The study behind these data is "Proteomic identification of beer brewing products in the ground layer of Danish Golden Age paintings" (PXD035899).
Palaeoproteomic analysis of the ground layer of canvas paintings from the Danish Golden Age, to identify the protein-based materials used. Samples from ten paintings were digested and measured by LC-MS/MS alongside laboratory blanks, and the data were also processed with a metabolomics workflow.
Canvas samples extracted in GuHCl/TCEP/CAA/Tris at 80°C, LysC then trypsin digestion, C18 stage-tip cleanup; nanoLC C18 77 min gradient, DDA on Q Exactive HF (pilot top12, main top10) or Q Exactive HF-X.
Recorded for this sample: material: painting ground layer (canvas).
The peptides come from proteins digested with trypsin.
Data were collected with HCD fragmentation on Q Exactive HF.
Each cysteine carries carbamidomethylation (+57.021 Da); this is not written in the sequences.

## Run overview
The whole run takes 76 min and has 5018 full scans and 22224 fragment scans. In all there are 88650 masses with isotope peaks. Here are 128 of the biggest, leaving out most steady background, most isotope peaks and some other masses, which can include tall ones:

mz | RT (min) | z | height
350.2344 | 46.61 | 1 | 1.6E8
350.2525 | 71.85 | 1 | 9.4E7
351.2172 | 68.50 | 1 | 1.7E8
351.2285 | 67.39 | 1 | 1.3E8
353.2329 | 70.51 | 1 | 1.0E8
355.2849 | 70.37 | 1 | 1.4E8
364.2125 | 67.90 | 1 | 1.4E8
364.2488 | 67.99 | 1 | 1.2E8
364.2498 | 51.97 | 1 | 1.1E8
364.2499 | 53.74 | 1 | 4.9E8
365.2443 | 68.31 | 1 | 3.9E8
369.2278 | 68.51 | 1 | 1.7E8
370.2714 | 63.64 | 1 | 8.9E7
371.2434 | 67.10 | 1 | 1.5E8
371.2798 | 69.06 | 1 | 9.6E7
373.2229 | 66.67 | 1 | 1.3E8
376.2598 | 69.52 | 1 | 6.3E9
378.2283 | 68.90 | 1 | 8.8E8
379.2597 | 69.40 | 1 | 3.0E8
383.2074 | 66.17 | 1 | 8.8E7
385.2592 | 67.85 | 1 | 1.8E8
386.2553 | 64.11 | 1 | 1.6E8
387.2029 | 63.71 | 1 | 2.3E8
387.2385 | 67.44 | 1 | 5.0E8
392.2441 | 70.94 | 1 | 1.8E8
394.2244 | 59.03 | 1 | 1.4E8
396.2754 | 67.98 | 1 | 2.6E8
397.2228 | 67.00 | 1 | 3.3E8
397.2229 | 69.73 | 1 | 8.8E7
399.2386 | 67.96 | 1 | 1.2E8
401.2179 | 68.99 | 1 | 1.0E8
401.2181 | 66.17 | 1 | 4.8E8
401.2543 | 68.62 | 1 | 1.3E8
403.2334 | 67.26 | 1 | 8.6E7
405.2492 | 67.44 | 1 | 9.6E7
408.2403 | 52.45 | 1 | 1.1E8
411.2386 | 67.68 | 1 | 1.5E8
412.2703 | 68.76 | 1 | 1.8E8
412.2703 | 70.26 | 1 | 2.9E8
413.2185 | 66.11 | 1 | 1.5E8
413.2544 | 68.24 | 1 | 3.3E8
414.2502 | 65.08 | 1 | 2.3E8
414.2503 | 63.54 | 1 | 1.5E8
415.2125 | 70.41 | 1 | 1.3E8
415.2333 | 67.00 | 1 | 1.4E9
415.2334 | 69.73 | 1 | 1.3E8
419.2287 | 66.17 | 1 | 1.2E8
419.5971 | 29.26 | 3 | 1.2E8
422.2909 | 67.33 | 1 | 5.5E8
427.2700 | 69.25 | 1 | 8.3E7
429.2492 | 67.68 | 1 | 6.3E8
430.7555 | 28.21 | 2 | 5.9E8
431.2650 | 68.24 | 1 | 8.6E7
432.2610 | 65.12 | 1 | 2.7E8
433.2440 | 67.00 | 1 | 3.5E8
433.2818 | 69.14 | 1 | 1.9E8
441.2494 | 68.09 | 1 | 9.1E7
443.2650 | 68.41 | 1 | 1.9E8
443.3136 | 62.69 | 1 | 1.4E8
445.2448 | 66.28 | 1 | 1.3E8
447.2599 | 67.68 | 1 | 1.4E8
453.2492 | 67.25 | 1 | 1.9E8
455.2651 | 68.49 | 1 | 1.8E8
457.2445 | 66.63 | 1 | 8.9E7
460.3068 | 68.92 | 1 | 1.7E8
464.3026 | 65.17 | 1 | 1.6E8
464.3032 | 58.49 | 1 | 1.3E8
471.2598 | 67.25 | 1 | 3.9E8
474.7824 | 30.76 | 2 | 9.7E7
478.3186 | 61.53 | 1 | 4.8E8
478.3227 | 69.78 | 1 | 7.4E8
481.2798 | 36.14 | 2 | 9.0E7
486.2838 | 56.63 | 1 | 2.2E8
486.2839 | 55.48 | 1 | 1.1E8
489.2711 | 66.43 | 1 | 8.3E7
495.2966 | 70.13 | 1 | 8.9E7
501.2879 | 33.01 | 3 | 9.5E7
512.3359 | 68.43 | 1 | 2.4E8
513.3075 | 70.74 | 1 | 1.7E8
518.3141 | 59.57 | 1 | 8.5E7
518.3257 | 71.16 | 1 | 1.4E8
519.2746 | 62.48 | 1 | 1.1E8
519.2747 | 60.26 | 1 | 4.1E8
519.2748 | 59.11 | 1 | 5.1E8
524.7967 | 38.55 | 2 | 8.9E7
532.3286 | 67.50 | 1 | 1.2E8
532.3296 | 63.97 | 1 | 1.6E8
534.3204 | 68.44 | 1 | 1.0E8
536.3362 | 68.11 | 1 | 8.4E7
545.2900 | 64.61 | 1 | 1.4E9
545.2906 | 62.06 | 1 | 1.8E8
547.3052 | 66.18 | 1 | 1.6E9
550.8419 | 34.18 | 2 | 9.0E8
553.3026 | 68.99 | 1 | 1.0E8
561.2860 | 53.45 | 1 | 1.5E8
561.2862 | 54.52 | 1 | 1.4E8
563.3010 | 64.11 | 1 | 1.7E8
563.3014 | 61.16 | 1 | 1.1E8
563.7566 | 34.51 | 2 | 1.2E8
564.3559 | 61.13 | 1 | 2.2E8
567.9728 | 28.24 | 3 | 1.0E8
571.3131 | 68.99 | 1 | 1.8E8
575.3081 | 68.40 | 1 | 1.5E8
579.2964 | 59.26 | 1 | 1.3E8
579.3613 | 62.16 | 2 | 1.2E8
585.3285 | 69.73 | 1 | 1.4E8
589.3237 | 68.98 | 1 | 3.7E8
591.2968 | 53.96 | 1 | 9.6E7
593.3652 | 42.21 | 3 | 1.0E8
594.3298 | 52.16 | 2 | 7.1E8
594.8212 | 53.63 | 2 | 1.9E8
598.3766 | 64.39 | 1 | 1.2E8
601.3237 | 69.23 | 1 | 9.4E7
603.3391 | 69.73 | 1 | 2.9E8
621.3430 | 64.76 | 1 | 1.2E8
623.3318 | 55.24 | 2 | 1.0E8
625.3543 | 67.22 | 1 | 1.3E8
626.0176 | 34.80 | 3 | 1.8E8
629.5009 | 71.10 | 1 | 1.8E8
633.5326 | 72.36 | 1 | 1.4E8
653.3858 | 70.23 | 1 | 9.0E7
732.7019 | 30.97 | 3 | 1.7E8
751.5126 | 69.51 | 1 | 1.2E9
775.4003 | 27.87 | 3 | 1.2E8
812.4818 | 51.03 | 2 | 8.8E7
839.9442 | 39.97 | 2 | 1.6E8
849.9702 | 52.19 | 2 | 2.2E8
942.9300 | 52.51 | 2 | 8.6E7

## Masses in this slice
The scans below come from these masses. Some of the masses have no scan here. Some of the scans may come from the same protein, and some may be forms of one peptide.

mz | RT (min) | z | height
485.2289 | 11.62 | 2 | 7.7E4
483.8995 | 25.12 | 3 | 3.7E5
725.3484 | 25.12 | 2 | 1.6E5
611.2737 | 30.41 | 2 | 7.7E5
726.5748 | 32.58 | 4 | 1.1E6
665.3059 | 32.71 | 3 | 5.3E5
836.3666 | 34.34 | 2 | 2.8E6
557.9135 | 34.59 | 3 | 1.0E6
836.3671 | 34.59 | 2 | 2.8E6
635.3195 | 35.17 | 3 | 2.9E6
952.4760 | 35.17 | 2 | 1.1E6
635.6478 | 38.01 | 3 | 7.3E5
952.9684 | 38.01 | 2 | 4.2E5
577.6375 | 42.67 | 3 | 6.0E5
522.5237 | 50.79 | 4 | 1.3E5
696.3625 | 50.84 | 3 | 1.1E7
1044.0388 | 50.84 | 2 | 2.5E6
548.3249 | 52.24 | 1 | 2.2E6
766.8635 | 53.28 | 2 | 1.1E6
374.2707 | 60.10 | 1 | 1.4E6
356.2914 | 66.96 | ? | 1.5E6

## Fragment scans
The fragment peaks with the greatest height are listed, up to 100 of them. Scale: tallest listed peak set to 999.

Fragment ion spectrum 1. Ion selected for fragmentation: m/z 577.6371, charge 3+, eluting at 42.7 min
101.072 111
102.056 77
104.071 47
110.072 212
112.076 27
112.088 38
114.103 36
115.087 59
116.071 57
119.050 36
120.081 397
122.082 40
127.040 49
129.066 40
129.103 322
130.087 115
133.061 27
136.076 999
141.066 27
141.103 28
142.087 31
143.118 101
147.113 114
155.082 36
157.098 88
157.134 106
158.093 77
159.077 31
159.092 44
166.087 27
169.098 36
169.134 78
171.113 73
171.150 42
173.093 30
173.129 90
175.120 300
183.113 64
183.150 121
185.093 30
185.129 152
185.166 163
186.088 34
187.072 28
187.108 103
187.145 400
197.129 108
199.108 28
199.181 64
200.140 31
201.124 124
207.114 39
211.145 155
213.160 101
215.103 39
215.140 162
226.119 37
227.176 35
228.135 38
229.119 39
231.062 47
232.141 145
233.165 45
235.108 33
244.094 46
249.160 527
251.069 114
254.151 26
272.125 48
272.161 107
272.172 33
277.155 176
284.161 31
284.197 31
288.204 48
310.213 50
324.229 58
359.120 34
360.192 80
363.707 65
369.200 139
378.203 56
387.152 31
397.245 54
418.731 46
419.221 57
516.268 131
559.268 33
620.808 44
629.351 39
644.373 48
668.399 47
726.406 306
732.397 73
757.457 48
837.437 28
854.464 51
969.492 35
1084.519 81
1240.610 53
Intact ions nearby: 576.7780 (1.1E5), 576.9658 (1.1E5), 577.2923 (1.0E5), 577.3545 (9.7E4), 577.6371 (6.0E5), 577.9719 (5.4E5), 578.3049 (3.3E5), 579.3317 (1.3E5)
Best match: YLTLGVDDQPLFHGR
Match confidence: 99%
Source protein: Beta-amylase (CFC21_059911, A0A9R1KF13, Triticum aestivum)
Peak identities:
ion	m/z
imm Q	101.072
imm H	110.072
imm R-NH3	112.088
imm F	120.081
internal-GV-CO	129.103
imm Y	136.076
internal-LG-CO	143.118
internal-GV	157.098
y_1-NH3	158.093
internal-LG	171.113
y_1	175.120
internal-PL-CO	183.150
internal-VD-CO	187.108
internal-LT-CO	187.145
internal-LT-H2O	197.129
internal-PL	211.145
internal-VD	215.103
internal-LT	215.140
internal-QP	226.119
internal-DD	231.062
y_2	232.141
internal-DQ	244.094
a_2	249.160
internal-TLG-H2O	254.151
internal-GVD	272.125
internal-TLG	272.161
b_2	277.155
internal-DDQ	359.120
b_3-H2O	360.192
y_6++	363.707
y_3	369.200
b_3	378.203
internal-GVDD	387.152
y_7-NH3++	419.221
y_4	516.268
y_11++	620.808
y_5	629.351
y_6	726.406
y_7-NH3	837.437
y_7	854.464
y_8	969.492
y_9	1084.519
y_11	1240.610

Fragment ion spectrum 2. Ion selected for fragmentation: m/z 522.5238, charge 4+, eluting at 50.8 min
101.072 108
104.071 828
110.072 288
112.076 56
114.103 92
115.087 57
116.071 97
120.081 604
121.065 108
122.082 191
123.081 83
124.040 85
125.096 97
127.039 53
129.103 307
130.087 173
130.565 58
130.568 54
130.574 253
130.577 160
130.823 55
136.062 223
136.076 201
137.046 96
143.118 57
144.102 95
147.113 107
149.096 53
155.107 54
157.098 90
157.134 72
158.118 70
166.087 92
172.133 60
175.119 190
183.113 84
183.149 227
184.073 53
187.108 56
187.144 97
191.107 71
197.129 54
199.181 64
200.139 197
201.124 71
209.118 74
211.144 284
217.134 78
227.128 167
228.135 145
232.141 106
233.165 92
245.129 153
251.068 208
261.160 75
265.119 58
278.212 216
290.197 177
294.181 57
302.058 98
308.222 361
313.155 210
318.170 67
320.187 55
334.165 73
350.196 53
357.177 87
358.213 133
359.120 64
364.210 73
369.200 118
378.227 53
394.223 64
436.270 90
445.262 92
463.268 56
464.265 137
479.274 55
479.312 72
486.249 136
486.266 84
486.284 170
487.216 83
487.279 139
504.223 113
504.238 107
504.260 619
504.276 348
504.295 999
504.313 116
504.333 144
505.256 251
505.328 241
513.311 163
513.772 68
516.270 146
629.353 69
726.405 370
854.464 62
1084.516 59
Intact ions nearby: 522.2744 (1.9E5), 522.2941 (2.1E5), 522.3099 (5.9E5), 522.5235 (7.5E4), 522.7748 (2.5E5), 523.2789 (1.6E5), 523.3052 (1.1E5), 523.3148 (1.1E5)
Compared with scan 1, the neutral mass is about 356.18 Da heavier. Shared peaks include that scan's y_1, y_2, y_3, y_4, y_5, y_6, y_7 and y_9.
Best match: NIEYLTLGVDDQPLFHGR
Match confidence: 99%
Source protein: Beta-amylase (CFC21_059911, A0A9R1KF13, Triticum aestivum)
Peak identities:
ion	m/z
imm Q	101.072
imm H	110.072
imm F	120.081
imm Y	136.076
y_1	175.119
a_2	200.139
b_2	228.135
y_2	232.141
b_3	357.177
y_3	369.200
y_4	516.270
y_5	629.353
y_6	726.405
y_7	854.464
y_9	1084.516

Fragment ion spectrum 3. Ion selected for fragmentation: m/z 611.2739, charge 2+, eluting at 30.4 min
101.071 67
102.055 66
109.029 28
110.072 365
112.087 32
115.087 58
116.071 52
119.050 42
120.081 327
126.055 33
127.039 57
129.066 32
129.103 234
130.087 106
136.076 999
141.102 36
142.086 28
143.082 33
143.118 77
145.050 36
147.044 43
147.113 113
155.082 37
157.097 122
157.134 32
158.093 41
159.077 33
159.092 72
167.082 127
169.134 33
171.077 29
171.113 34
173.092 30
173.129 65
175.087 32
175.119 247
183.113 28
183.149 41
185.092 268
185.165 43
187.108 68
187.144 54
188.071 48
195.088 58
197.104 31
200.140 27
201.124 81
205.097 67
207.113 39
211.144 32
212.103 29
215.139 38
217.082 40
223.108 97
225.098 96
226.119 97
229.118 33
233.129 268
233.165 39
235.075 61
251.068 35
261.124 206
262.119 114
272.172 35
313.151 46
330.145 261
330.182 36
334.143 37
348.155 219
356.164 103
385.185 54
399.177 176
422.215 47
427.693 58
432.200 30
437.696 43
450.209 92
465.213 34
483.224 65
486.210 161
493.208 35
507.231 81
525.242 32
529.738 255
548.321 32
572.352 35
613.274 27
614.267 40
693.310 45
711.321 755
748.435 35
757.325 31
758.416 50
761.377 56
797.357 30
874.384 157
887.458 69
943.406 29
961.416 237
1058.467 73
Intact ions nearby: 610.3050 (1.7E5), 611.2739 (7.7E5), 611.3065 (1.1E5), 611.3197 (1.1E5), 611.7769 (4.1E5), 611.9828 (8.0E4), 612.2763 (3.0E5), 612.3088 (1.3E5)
Best match: YPSYPQSHGW
Match confidence: 99%
Source protein: Beta-amylase (CFC21_059911, A0A9R1KF13, Triticum aestivum)
Peak identities:
ion	m/z
imm Q	101.071
imm H	110.072
imm Y	136.076
internal-PS-CO	157.097
imm W	159.092
internal-PS-H2O	167.082
internal-PS	185.092
internal-HG	195.088
internal-SH-CO	197.104
y_1	205.097
internal-SH	225.098
internal-PQ	226.119
a_2	233.129
b_2	261.124
y_2	262.119
internal-PQS	313.151
b_3-H2O	330.145
b_3	348.155
y_6++	356.164
y_3	399.177
y_7++	437.696
internal-PQSH	450.209
y_4	486.210
b_4-H2O	493.208
internal-PQSHG	507.231
y_9++	529.738
y_5	614.267
y_6-H2O	693.310
y_6	711.321
y_7	874.384
y_8	961.416
y_9	1058.467

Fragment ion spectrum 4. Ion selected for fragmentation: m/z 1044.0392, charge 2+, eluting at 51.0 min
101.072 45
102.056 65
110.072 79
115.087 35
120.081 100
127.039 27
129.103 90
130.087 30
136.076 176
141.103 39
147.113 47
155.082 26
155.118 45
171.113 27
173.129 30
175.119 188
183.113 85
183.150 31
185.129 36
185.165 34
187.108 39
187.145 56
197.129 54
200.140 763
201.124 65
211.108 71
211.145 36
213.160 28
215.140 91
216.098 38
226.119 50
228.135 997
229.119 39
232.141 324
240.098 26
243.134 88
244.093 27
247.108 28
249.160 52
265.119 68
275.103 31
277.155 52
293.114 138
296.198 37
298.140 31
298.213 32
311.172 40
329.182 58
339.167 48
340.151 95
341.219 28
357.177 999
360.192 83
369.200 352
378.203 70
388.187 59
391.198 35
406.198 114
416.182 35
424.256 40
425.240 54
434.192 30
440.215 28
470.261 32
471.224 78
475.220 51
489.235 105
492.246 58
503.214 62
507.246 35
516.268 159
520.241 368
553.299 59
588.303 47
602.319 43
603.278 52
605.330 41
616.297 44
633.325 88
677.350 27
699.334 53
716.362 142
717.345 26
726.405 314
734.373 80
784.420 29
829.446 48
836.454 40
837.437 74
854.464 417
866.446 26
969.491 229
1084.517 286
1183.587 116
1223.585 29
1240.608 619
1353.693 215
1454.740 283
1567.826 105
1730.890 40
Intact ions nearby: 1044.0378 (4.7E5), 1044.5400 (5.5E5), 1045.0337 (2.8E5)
Same neutral mass as scan 2, in a different charge state and at about the same time. Recurring here: that scan's b_3, y_1, y_2, y_3, y_4, y_6, y_7 and y_9.
Best match: NIEYLTLGVDDQPLFHGR
Match confidence: 99%
Source protein: Beta-amylase (CFC21_059911, A0A9R1KF13, Triticum aestivum)
Peak identities:
ion	m/z
imm Q	101.072
imm E	102.056
imm H	110.072
imm F	120.081
imm Y	136.076
internal-LG	171.113
y_1	175.119
internal-PL-CO	183.150
internal-LT-CO	187.145
internal-LT-H2O	197.129
a_2	200.140
b_2-NH3	211.108
internal-PL	211.145
internal-LT	215.140
internal-DQ-CO	216.098
internal-QP	226.119
b_2	228.135
y_2	232.141
internal-IE	243.134
internal-DQ	244.093
internal-YL-CO	249.160
internal-EY-CO	265.119
internal-EY-H2O	275.103
internal-YL	277.155
internal-EY	293.114
a_3	329.182
b_3-H2O	339.167
b_3-NH3	340.151
b_3	357.177
internal-YLT-H2O	360.192
y_3	369.200
internal-YLT	378.203
internal-IEY-H2O	388.187
internal-IEY	406.198
a_4	492.246
b_4-NH3	503.214
internal-EYLT	507.246
y_4	516.268
b_4	520.241
a_5	605.330
b_5-NH3	616.297
b_5	633.325
y_12++	677.350
b_6-H2O	716.362
b_6-NH3	717.345
y_6	726.405
b_6	734.373
y_14++	784.420
b_7-H2O	829.446
y_7-NH3	837.437
y_7	854.464
y_8	969.491
y_9	1084.517
y_10	1183.587
y_11-NH3	1223.585
y_11	1240.608
y_12	1353.693
y_13	1454.740
y_14	1567.826
y_15	1730.890

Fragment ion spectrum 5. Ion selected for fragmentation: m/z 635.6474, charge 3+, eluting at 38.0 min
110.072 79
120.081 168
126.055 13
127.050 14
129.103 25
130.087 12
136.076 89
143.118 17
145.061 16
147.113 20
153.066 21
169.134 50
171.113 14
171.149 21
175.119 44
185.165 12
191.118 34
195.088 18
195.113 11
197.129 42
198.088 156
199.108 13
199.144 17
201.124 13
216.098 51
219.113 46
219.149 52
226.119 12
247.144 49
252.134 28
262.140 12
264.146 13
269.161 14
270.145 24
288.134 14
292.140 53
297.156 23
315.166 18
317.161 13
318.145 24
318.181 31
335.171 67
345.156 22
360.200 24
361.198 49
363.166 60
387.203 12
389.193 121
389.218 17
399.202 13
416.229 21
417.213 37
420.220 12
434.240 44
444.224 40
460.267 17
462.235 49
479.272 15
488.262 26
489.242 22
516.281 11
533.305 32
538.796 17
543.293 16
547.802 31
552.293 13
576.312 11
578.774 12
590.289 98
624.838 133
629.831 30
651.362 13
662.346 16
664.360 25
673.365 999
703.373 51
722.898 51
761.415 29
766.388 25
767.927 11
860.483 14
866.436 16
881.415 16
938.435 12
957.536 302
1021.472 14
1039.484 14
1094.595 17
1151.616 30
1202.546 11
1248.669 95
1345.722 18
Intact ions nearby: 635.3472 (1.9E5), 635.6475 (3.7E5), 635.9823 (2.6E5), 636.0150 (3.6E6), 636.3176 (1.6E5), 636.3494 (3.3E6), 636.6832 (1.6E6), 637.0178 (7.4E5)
Best match: TRFFVDN[Deamidated]GTYLTEQGR
Match confidence: 90%
Source protein: Beta-amylase (CFC21_059911, A0A9R1KF13, Triticum aestivum)
Peak identities:
ion	m/z
imm F	120.081
imm Y	136.076
y_1	175.119
y_3	360.200
y_4	489.242
b_4	552.293
y_5	590.289
b_5	651.362
y_6	703.373
b_6	766.388
y_7	866.436
b_7	881.415
b_8	938.435
b_9-H2O	1021.472
b_9	1039.484
b_10	1202.546

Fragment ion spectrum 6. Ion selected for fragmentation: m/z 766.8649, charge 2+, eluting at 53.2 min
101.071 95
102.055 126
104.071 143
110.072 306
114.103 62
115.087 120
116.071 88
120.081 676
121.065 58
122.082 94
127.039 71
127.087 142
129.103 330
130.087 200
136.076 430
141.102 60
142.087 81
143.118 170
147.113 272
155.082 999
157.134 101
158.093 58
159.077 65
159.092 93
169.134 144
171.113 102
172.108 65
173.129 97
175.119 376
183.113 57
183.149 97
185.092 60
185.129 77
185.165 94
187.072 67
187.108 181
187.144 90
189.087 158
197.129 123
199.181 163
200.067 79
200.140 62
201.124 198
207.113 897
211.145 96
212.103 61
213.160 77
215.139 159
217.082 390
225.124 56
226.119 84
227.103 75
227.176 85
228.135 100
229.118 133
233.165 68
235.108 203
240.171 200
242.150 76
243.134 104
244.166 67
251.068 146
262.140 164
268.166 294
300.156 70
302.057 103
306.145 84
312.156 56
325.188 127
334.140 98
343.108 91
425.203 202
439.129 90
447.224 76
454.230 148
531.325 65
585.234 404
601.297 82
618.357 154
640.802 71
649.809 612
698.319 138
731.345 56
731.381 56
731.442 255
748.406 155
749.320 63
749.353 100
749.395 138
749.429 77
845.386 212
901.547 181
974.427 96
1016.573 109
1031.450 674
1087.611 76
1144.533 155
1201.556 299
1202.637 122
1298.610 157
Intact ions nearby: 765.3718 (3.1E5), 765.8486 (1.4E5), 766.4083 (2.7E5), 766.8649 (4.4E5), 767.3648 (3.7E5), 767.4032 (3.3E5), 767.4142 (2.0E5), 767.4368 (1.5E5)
Best match: SFPGIGEFICYDK
Match confidence: 99%
Source protein: Beta-amylase (CFC21_059911, A0A9R1KF13, Triticum aestivum)
Peak identities:
ion	m/z
imm E	102.055
imm F	120.081
y_1-H2O	129.103
y_1-NH3	130.087
imm Y	136.076
y_1	147.113
a_2	207.113
internal-GIG	228.135
b_2	235.108
y_2	262.140
internal-PGI	268.166
internal-IGE	300.156
internal-PGIG	325.188
internal-GEF	334.140
y_3	425.203
internal-CYD	439.129
internal-IGEF	447.224
internal-PGIGE	454.230
y_4	585.234
internal-PGIGEF	601.297
y_11-H2O++	640.802
y_11++	649.809
y_5	698.319
y_6	845.386
y_7	974.427
y_8	1031.450
y_9	1144.533
y_10	1201.556
y_11	1298.610

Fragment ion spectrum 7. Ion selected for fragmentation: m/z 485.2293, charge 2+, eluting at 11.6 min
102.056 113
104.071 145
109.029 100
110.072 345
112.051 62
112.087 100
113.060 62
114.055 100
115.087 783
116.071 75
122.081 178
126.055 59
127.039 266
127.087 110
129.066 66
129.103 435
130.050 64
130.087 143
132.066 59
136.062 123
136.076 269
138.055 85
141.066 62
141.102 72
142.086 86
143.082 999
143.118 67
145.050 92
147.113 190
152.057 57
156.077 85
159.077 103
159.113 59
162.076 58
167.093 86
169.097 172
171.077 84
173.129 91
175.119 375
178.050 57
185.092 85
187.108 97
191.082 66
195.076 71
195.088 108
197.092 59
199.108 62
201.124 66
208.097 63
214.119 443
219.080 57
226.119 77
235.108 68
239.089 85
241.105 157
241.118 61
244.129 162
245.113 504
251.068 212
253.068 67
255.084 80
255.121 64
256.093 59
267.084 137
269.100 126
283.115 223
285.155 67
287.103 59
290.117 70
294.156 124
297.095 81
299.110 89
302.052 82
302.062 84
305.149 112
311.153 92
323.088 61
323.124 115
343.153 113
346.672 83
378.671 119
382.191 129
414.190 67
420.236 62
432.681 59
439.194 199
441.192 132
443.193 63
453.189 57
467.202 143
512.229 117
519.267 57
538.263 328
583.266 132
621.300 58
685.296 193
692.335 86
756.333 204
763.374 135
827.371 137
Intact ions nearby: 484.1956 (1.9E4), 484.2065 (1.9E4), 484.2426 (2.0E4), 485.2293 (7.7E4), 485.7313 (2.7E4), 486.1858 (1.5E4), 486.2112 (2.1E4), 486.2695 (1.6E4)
Best match: AAAAM[Oxidation]VGHPE
Match confidence: 99%
Source protein: Beta-amylase (CFC21_059911, A0A9R1KF13, Triticum aestivum)
Peak identities:
ion	m/z
imm E	102.056
imm H	110.072
a_2	115.087
y_1-H2O	130.050
b_2	143.082
b_3	214.119
y_2	245.113
b_4	285.155
internal-AAM[Oxidation]	290.117
internal-VGH	294.156
y_6-CH4SO++	311.153
y_6++	343.153
y_7-CH4SO++	346.672
y_7++	378.671
y_8-CH4SO++	382.191
y_8++	414.190
y_4	439.194
internal-M[Oxidation]VGH	441.192
y_5	538.263
y_6-CH4SO	621.300
y_6	685.296
y_7-CH4SO	692.335
y_7	756.333
y_8-CH4SO	763.374
y_8	827.371

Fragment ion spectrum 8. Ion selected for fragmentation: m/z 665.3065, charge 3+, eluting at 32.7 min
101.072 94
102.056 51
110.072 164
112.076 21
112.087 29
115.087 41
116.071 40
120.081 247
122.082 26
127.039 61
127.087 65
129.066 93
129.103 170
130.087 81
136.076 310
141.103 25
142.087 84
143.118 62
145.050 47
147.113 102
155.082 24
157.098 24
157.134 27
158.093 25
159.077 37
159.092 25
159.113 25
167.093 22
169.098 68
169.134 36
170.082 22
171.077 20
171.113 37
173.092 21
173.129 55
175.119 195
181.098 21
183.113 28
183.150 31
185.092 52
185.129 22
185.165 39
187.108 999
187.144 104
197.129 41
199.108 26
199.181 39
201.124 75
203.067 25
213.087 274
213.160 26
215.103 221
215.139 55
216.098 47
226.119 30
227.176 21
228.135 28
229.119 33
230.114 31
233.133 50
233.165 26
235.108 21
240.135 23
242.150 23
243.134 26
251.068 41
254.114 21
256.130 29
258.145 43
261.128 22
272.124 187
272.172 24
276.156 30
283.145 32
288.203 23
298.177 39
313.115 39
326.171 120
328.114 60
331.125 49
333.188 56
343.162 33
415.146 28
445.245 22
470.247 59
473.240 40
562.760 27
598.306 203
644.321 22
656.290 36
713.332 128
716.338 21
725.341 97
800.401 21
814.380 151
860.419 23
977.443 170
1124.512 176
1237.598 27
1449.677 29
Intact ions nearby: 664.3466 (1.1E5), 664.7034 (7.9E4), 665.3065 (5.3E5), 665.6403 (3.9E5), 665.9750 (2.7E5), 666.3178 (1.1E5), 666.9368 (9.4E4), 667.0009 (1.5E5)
Best match: DVGASDPDIFYTDQHGTR
Match confidence: 99%
Source protein: Beta-amylase (CFC21_059911, A0A9R1KF13, Triticum aestivum)
Peak identities:
ion	m/z
imm Q	101.072
imm H	110.072
imm R-NH3	112.087
imm F	120.081
internal-GA	129.066
internal-VG-CO	129.103
imm Y	136.076
internal-VG	157.098
y_1-NH3	158.093
internal-AS	159.077
y_1	175.119
internal-DP-CO	185.092
a_2	187.108
internal-DI-CO	201.124
internal-SD	203.067
internal-DP	213.087
b_2	215.103
internal-GAS	216.098
internal-VGA	228.135
internal-DI	229.119
b_3-H2O	254.114
b_3	272.124
internal-PDI	326.171
internal-DPD	328.114
internal-GASD	331.125
y_3	333.188
b_4	343.162
internal-SDPD	415.146
y_4	470.247
internal-PDIF	473.240
y_9++	562.760
y_5	598.306
y_6	713.332
y_12-H2O++	716.338
y_12++	725.341
y_7	814.380
y_8	977.443
y_9	1124.512
y_10	1237.598
y_12	1449.677

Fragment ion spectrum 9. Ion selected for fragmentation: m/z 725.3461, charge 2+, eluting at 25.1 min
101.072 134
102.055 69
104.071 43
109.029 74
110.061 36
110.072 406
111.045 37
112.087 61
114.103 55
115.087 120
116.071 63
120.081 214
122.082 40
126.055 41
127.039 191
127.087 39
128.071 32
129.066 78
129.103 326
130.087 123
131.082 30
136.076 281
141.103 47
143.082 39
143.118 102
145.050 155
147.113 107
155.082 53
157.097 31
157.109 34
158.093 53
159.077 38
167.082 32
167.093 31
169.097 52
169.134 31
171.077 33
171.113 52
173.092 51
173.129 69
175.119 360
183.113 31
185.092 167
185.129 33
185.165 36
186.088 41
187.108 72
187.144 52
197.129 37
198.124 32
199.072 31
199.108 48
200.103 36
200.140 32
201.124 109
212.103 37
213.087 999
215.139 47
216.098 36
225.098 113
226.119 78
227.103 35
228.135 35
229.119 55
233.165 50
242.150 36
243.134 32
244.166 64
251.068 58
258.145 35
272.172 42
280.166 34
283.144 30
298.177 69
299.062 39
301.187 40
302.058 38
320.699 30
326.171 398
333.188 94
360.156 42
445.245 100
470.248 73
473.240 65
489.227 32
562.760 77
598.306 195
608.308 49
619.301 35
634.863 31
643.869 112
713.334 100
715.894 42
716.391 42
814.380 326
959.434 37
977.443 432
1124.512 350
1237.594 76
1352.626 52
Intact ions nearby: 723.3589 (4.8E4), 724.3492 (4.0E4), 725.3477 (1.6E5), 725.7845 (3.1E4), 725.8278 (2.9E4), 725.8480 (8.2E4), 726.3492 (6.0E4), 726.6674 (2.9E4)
Compared with scan 8, this peptide measures about 544.22 Da lighter. Recurring here: scan 8's y_4, y_5, y_6, y_7, y_8, y_9, y_9++ and y_10.
Best match: PDIFYTDQHGTR
Match confidence: 99%
Source protein: Beta-amylase (CFC21_059911, A0A9R1KF13, Triticum aestivum)
Peak identities:
ion	m/z
imm Q	101.072
imm H	110.072
imm R-NH3	112.087
imm F	120.081
internal-GT-CO	131.082
imm Y	136.076
y_1-H2O	157.109
y_1-NH3	158.093
internal-GT	159.077
y_1	175.119
a_2	185.092
internal-DI-CO	201.124
b_2	213.087
internal-DI	229.119
a_3	298.177
b_3	326.171
y_3	333.188
a_4	445.245
y_4	470.248
b_4	473.240
y_8++	489.227
y_9++	562.760
y_5	598.306
y_10++	619.301
y_6	713.334
y_7	814.380
y_8-H2O	959.434
y_8	977.443
y_9	1124.512
y_10	1237.594
y_11	1352.626

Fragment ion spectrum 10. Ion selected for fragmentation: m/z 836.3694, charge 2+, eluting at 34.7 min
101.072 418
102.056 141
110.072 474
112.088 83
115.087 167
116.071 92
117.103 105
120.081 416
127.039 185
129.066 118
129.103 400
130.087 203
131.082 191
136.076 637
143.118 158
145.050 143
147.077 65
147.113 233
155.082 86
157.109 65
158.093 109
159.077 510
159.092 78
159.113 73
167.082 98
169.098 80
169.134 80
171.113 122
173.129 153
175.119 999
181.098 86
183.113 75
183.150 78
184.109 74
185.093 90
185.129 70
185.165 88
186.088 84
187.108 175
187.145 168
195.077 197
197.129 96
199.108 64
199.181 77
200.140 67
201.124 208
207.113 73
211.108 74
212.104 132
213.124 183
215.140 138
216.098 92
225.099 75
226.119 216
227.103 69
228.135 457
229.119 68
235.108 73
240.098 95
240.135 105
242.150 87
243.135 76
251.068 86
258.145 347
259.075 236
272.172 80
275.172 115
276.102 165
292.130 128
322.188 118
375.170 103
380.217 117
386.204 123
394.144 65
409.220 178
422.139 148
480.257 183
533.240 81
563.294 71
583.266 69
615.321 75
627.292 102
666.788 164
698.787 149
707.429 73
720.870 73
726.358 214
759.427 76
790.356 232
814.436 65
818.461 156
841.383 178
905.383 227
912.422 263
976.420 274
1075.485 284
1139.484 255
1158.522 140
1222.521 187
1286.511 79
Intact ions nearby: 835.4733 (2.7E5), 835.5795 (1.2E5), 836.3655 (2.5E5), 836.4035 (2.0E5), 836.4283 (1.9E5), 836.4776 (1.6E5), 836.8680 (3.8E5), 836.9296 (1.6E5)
Best match: SAVQM[Oxidation]YADYM[Oxidation]ASFR
Match confidence: 99%
Source protein: Beta-amylase (CFC21_059911, A0A9R1KF13, Triticum aestivum)
Peak identities:
ion	m/z
imm Q	101.072
imm R-NH3	112.088
imm F	120.081
a_2	131.082
imm Y	136.076
y_1-H2O	157.109
y_1-NH3	158.093
b_2	159.077
y_1	175.119
b_3-H2O	240.135
b_3	258.145
y_2	322.188
internal-VQM[Oxidation]	375.170
b_4	386.204
y_3	409.220
y_4	480.257
b_5	533.240
y_5-CH4SO	563.294
y_5	627.292
y_11-H2O++	698.787
y_6-CH4SO	726.358
y_6	790.356
y_7-CH4SO	841.383
y_7	905.383
y_8-CH4SO	912.422
y_8	976.420
y_9-CH4SO	1075.485
y_9	1139.484
y_10-CH4SO	1222.521
y_10	1286.511

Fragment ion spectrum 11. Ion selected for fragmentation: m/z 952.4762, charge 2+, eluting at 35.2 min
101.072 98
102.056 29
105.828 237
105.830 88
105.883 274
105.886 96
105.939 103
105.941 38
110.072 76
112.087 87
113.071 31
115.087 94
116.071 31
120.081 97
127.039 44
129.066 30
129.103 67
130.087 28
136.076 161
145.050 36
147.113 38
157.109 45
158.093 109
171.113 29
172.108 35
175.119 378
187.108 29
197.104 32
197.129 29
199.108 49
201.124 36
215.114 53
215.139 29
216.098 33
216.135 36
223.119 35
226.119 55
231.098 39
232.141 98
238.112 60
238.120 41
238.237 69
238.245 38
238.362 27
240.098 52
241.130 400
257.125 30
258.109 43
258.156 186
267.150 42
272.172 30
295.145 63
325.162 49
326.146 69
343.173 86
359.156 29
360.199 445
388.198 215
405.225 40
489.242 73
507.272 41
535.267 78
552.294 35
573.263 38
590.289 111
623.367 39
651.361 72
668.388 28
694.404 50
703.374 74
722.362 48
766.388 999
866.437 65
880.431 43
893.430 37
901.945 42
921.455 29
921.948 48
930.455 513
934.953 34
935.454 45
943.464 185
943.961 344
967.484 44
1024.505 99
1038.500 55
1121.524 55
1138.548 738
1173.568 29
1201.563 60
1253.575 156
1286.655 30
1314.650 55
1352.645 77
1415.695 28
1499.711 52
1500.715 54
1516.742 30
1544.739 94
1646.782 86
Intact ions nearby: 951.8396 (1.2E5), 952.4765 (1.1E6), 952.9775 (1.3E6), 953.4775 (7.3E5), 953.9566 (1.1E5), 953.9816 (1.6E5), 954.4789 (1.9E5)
Against scan 5, the neutral mass is about 0.98 Da lighter. Recurring here: that scan's b_5, b_6, y_1, y_3, y_4, y_5, y_6 and y_7. Moved by the same mass: that scan's b_7 to 880.431, b_9 to 1038.500, b_10 to 1201.563.
Best match: TRFFVDNGTYLTEQGR
Match confidence: 99%
Source protein: Beta-amylase (CFC21_059911, A0A9R1KF13, Triticum aestivum)
Peak identities:
ion	m/z
imm Q	101.072
imm E	102.056
imm R-NH3	112.087
imm F	120.081
imm Y	136.076
y_1-H2O	157.109
y_1-NH3	158.093
y_1	175.119
internal-LT-H2O	197.129
y_2-NH3	215.114
internal-LT	215.139
internal-TE	231.098
y_2	232.141
internal-EQ-H2O	240.098
b_2-NH3	241.130
internal-EQ	258.109
b_2	258.156
internal-FF-CO	267.150
internal-FF	295.145
y_3-NH3	343.173
internal-TEQ	359.156
y_3	360.199
b_3-NH3	388.198
b_3	405.225
y_4	489.242
b_4-NH3	535.267
b_4	552.294
y_5-NH3	573.263
y_5	590.289
a_5	623.367
b_5	651.361
y_6	703.374
b_6	766.388
y_7	866.437
b_7	880.431
y_15-NH3++	893.430
y_15++	901.945
p-H2O++	943.464
p-NH3++	943.961
y_8	967.484
y_9	1024.505
b_9	1038.500
y_10-NH3	1121.524
y_10	1138.548
a_10	1173.568
b_10	1201.563
y_11	1253.575
a_11	1286.655
b_11	1314.650
y_12	1352.645
b_12	1415.695
y_13	1499.711
y_13 isotope	1500.715
a_13	1516.742
b_13	1544.739
y_14	1646.782

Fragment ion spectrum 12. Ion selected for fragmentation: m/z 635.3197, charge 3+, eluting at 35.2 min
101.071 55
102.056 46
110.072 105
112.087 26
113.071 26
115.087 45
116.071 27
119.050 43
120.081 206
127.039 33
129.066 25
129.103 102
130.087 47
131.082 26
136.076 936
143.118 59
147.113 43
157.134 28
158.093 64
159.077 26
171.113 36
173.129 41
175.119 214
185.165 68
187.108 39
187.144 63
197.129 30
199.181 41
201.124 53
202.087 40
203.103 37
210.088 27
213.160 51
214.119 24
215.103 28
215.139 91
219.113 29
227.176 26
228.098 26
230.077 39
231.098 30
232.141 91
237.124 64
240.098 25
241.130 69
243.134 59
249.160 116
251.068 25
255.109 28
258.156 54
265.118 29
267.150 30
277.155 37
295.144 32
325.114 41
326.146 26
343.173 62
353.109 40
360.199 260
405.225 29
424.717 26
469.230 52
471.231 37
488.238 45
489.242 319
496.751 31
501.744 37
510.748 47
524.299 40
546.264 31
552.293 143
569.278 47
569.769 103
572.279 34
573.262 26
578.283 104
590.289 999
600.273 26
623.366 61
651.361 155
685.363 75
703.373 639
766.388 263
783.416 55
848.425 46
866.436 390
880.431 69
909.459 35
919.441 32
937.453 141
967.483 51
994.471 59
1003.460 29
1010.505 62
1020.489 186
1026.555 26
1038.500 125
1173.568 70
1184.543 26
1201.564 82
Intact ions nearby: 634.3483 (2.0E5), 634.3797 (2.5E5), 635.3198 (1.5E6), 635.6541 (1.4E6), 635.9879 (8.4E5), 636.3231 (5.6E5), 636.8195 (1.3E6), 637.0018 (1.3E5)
The same neutral mass as scan 11, at another charge and at about the same time. Recurring here: scan 11's y_1, y_2, y_3, y_4, y_5, y_6, y_7 and y_8.
Best match: TRFFVDNGTYLTEQGR
Match confidence: 99%
Source protein: Beta-amylase (CFC21_059911, A0A9R1KF13, Triticum aestivum)
Peak identities:
ion	m/z
imm Q	101.071
imm E	102.056
imm R-NH3	112.087
imm F	120.081
internal-GT-CO	131.082
imm Y	136.076
y_1-NH3	158.093
internal-GT	159.077
y_1	175.119
internal-VD-CO	187.108
internal-LT-CO	187.144
internal-LT-H2O	197.129
internal-TE-CO	203.103
internal-VD	215.103
internal-LT	215.139
internal-DN	230.077
internal-TE	231.098
y_2	232.141
internal-TY-CO	237.124
b_2-NH3	241.130
internal-YL-CO	249.160
b_2	258.156
internal-TY	265.118
internal-FF-CO	267.150
internal-YL	277.155
internal-FF	295.144
y_3-NH3	343.173
y_3	360.199
b_3	405.225
y_7-H2O++	424.717
b_8++	469.230
y_4-H2O	471.231
y_4	489.242
b_9-H2O++	510.748
a_4	524.299
b_4	552.293
y_5-H2O	572.279
y_5-NH3	573.262
y_5	590.289
a_5	623.366
b_5	651.361
y_6-H2O	685.363
y_6	703.373
b_6	766.388
y_7-H2O	848.425
y_7	866.436
b_7	880.431
a_8	909.459
b_8-H2O	919.441
b_8	937.453
y_8	967.483
a_9	1010.505
b_9-H2O	1020.489
b_9	1038.500
a_10	1173.568
b_10-NH3	1184.543
b_10	1201.564

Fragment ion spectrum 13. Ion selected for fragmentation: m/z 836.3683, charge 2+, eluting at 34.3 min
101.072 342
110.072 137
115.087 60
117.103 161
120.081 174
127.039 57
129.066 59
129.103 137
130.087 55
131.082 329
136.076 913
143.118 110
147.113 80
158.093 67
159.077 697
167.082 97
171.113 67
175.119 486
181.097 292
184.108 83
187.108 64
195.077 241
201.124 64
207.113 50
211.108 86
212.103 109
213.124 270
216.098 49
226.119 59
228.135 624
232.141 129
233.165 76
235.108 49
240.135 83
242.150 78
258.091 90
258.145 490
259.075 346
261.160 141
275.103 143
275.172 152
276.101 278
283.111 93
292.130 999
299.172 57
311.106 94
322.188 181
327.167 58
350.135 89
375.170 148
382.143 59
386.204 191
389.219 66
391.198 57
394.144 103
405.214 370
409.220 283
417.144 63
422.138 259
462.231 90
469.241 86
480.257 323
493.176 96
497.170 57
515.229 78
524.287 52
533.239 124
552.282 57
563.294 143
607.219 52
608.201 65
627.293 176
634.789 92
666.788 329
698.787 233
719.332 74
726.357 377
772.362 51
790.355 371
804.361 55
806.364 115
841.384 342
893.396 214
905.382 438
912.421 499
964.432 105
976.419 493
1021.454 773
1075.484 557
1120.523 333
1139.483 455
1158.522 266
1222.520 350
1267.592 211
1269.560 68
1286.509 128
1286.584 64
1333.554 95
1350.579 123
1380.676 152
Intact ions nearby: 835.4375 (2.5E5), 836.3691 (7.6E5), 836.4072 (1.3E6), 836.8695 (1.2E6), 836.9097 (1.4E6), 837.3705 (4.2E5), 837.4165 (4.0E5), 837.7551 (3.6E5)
The same precursor as scan 10 and at about the same time. Recurring here: scan 10's y_3, y_4, y_5, y_6, y_7, y_8, y_9 and y_10.
Best match: SAVQM[Oxidation]YADYM[Oxidation]ASFR
Match confidence: 99%
Source protein: Beta-amylase (CFC21_059911, A0A9R1KF13, Triticum aestivum)
Peak identities:
ion	m/z
imm Q	101.072
imm F	120.081
a_2	131.082
imm Y	136.076
y_1-NH3	158.093
b_2	159.077
y_1	175.119
b_3-H2O	240.135
b_3	258.145
internal-AVQ	299.172
y_2	322.188
internal-YAD	350.135
internal-VQM[Oxidation]	375.170
internal-M[Oxidation]YA	382.143
b_4	386.204
y_3	409.220
b_5-CH4SO	469.241
y_4	480.257
internal-M[Oxidation]YAD	497.170
b_5-H2O	515.229
b_5	533.239
y_5-CH4SO	563.294
y_5	627.293
y_11-H2O++	698.787
y_6-CH4SO	726.357
y_6	790.355
p-CH4SO++	804.361
y_7-CH4SO	841.384
y_7	905.382
y_8-CH4SO	912.421
y_8	976.419
y_9-CH4SO	1075.484
y_9	1139.483
y_10-CH4SO	1222.520
y_10	1286.509
y_11-CH4SO	1350.579

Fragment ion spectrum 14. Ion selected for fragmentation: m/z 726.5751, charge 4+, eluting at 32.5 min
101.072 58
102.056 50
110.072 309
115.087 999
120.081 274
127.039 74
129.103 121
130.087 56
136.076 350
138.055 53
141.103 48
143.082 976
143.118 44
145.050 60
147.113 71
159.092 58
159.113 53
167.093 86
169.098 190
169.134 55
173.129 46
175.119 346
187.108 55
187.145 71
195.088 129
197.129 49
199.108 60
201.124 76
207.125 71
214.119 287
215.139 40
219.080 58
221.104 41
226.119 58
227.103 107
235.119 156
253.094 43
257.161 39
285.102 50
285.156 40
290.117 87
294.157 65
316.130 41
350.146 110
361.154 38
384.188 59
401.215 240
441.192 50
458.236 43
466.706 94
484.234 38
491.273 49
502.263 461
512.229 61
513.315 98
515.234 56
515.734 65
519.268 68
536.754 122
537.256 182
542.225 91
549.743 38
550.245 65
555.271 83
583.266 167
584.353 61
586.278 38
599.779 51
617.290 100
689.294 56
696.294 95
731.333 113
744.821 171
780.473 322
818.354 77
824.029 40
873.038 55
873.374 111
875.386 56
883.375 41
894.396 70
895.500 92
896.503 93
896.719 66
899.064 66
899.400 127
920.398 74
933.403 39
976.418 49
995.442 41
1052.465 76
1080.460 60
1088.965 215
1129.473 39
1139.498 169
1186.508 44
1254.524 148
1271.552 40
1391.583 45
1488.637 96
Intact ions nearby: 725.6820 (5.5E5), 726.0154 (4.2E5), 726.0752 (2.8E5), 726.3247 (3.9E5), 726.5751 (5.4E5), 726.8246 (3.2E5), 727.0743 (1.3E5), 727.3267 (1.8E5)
Best match: AAAAM[Oxidation]VGHPEWEFPHDSGTYNDTPER isolated at M+2
Match confidence: 98%
Source protein: Beta-amylase (CFC21_059911, A0A9R1KF13, Triticum aestivum)
Peak identities:
ion	m/z
imm E	102.056
imm H	110.072
a_2	115.087
imm F	120.081
imm Y	136.076
b_2	143.082
imm W	159.092
internal-GH-CO	167.093
y_1	175.119
internal-GH	195.088
internal-TP	199.108
internal-HP-CO	207.125
b_3	214.119
internal-AM[Oxidation]	219.080
internal-PE	227.103
internal-HP	235.119
internal-HD	253.094
a_4	257.161
b_4	285.156
internal-AAM[Oxidation]	290.117
internal-VGH	294.157
internal-EW	316.130
internal-PHD	350.146
internal-AAAM[Oxidation]	361.154
y_3-NH3	384.188
y_3	401.215
internal-M[Oxidation]VGH	441.192
y_4	502.263
internal-PEWE	542.225
internal-HPEW	550.245
y_5	617.290
internal-PEWEF	689.294
y_12++	696.294
y_6	731.333
y_13++	744.821
y_14++	818.354
y_21+++	824.029
y_22+++	873.038
y_22+++ isotope	873.374
y_7	894.396
y_23+++	896.719
y_24+++	920.398
y_8	995.442
y_9	1052.465
y_18-NH3++	1080.460
y_18++	1088.965
y_10	1139.498
y_11	1254.524
y_12	1391.583
y_13	1488.637

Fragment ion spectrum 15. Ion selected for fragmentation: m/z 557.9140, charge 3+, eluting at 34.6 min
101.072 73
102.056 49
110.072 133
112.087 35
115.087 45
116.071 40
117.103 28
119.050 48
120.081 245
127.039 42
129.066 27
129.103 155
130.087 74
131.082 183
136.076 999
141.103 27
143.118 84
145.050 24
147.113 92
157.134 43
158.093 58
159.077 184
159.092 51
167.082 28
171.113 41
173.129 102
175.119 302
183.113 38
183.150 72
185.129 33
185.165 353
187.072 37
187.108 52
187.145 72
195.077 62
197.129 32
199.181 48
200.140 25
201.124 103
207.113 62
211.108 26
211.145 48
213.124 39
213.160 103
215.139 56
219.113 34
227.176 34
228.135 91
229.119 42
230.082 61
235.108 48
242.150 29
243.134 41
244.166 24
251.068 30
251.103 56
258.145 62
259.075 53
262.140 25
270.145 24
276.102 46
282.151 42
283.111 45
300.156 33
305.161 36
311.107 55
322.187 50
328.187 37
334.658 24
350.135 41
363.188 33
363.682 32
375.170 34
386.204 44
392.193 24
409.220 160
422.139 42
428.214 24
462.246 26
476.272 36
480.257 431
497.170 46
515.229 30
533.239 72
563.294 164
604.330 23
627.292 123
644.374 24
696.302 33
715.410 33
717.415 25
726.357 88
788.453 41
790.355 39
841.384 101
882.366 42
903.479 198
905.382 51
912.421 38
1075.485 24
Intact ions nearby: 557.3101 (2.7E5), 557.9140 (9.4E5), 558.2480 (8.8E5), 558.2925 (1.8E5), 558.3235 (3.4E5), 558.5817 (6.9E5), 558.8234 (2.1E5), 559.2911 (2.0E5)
Same neutral mass as scan 13, at another charge and at about the same time. The peaks in common include that scan's b_5, y_1, y_2, y_3, y_4, y_5, y_6 and y_7.
Best match: SAVQM[Oxidation]YADYM[Oxidation]ASFR
Match confidence: 99%
Source protein: Beta-amylase (CFC21_059911, A0A9R1KF13, Triticum aestivum)
Peak identities:
ion	m/z
imm Q	101.072
imm R-NH3	112.087
imm F	120.081
a_2	131.082
imm Y	136.076
internal-AV-CO	143.118
y_1-NH3	158.093
b_2	159.077
internal-AV	171.113
y_1	175.119
internal-AD	187.072
internal-VQ-CO	200.140
internal-YA-CO	207.113
internal-VQ	228.135
internal-YA	235.108
b_3	258.145
internal-QM[Oxidation]	276.102
internal-M[Oxidation]Y-CO	283.111
y_2-NH3	305.161
internal-M[Oxidation]Y	311.107
y_2	322.187
internal-YAD	350.135
internal-VQM[Oxidation]	375.170
b_4	386.204
y_3-NH3	392.193
y_3	409.220
y_4-H2O	462.246
y_4	480.257
internal-M[Oxidation]YAD	497.170
b_5-H2O	515.229
b_5	533.239
y_5-CH4SO	563.294
y_5	627.292
b_6	696.302
y_6-CH4SO	726.357
y_6	790.355
y_7-CH4SO	841.384
b_8	882.366
y_7	905.382
y_8-CH4SO	912.421
y_9-CH4SO	1075.485

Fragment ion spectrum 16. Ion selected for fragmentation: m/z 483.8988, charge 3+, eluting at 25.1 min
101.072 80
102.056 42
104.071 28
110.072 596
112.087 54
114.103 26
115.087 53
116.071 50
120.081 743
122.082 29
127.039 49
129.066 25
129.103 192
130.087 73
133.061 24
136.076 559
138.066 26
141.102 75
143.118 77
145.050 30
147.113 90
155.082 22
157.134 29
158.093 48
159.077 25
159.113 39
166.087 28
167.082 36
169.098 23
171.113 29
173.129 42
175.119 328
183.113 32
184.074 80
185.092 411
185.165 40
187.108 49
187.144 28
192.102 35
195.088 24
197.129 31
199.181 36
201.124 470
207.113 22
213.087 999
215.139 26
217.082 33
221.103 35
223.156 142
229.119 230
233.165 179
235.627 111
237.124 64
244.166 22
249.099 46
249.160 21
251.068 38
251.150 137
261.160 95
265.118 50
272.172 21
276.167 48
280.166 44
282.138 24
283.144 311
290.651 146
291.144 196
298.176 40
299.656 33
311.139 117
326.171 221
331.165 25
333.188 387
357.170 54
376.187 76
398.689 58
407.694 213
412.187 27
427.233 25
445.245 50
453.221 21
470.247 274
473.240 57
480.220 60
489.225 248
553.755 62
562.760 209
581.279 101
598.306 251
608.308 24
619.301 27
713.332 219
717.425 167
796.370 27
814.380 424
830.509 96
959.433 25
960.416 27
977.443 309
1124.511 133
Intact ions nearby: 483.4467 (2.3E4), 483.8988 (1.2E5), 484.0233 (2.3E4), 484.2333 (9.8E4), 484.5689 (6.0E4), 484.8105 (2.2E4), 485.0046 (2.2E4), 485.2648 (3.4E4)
Same neutral mass as scan 9, at another charge and at about the same time. Shared peaks include that scan's y_5, y_6, y_7, y_8, y_8++, y_9, y_9++ and y_10++.
Best match: PDIFYTDQHGTR
Match confidence: 99%
Source protein: Beta-amylase (CFC21_059911, A0A9R1KF13, Triticum aestivum)
Peak identities:
ion	m/z
imm Q	101.072
imm H	110.072
imm R-NH3	112.087
imm F	120.081
imm Y	136.076
y_1-NH3	158.093
internal-GT	159.077
y_1	175.119
a_2	185.092
internal-HG	195.088
internal-DI-CO	201.124
b_2	213.087
internal-TD	217.082
internal-DI	229.119
internal-IF-CO	233.165
y_4++	235.627
internal-YT-CO	237.124
internal-IF	261.160
internal-YT	265.118
y_2	276.167
internal-FY-CO	283.144
y_5-H2O++	290.651
y_5-NH3++	291.144
a_3	298.176
y_5++	299.656
internal-FY	311.139
b_3	326.171
y_3	333.188
y_6++	357.170
internal-DIF	376.187
y_7-H2O++	398.689
y_7++	407.694
internal-FYT	412.187
a_4	445.245
y_4-NH3	453.221
y_4	470.247
b_4	473.240
y_8-H2O++	480.220
y_8++	489.225
y_9-H2O++	553.755
y_9++	562.760
y_5-NH3	581.279
y_5	598.306
y_10++	619.301
y_6	713.332
y_7-H2O	796.370
y_7	814.380
y_8-H2O	959.433
y_8-NH3	960.416
y_8	977.443
y_9	1124.511

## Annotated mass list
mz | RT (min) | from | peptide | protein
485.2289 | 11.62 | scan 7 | AAAAM[Oxidation]VGHPE | Beta-amylase (A0A9R1KF13)
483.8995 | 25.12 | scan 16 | PDIFYTDQHGTR | Beta-amylase (A0A9R1KF13)
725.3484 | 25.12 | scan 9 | PDIFYTDQHGTR | Beta-amylase (A0A9R1KF13)
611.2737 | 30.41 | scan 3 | YPSYPQSHGW | Beta-amylase (A0A9R1KF13)
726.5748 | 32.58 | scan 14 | AAAAM[Oxidation]VGHPEWEFPHDSGTYNDTPER isolated at M+2 | Beta-amylase (A0A9R1KF13)
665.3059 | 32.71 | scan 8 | DVGASDPDIFYTDQHGTR | Beta-amylase (A0A9R1KF13)
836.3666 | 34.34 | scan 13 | SAVQM[Oxidation]YADYM[Oxidation]ASFR | Beta-amylase (A0A9R1KF13)
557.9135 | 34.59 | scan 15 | SAVQM[Oxidation]YADYM[Oxidation]ASFR | Beta-amylase (A0A9R1KF13)
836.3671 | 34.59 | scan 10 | SAVQM[Oxidation]YADYM[Oxidation]ASFR | Beta-amylase (A0A9R1KF13)
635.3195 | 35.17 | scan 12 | TRFFVDNGTYLTEQGR | Beta-amylase (A0A9R1KF13)
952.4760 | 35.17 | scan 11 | TRFFVDNGTYLTEQGR | Beta-amylase (A0A9R1KF13)
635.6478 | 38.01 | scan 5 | TRFFVDN[Deamidated]GTYLTEQGR | Beta-amylase (A0A9R1KF13)
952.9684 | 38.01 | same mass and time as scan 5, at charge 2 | TRFFVDN[Deamidated]GTYLTEQGR | Beta-amylase (A0A9R1KF13)
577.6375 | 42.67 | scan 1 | YLTLGVDDQPLFHGR | Beta-amylase (A0A9R1KF13)
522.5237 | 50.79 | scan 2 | NIEYLTLGVDDQPLFHGR | Beta-amylase (A0A9R1KF13)
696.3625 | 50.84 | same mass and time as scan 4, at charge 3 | NIEYLTLGVDDQPLFHGR | Beta-amylase (A0A9R1KF13)
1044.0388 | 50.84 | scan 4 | NIEYLTLGVDDQPLFHGR | Beta-amylase (A0A9R1KF13)
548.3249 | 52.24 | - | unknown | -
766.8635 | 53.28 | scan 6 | SFPGIGEFICYDK | Beta-amylase (A0A9R1KF13)
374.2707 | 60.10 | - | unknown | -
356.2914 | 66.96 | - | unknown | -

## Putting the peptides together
- Scans 1, 2, 3, 4, 5, 6, 7, 8, 9, 10, 11, 12, 13, 14, 15 and 16: 10 peptides of Beta-amylase (CFC21_059911, A0A9R1KF13, Triticum aestivum). These scans cover residues 112-161, 188-210 and 218-259 of its 550 residues.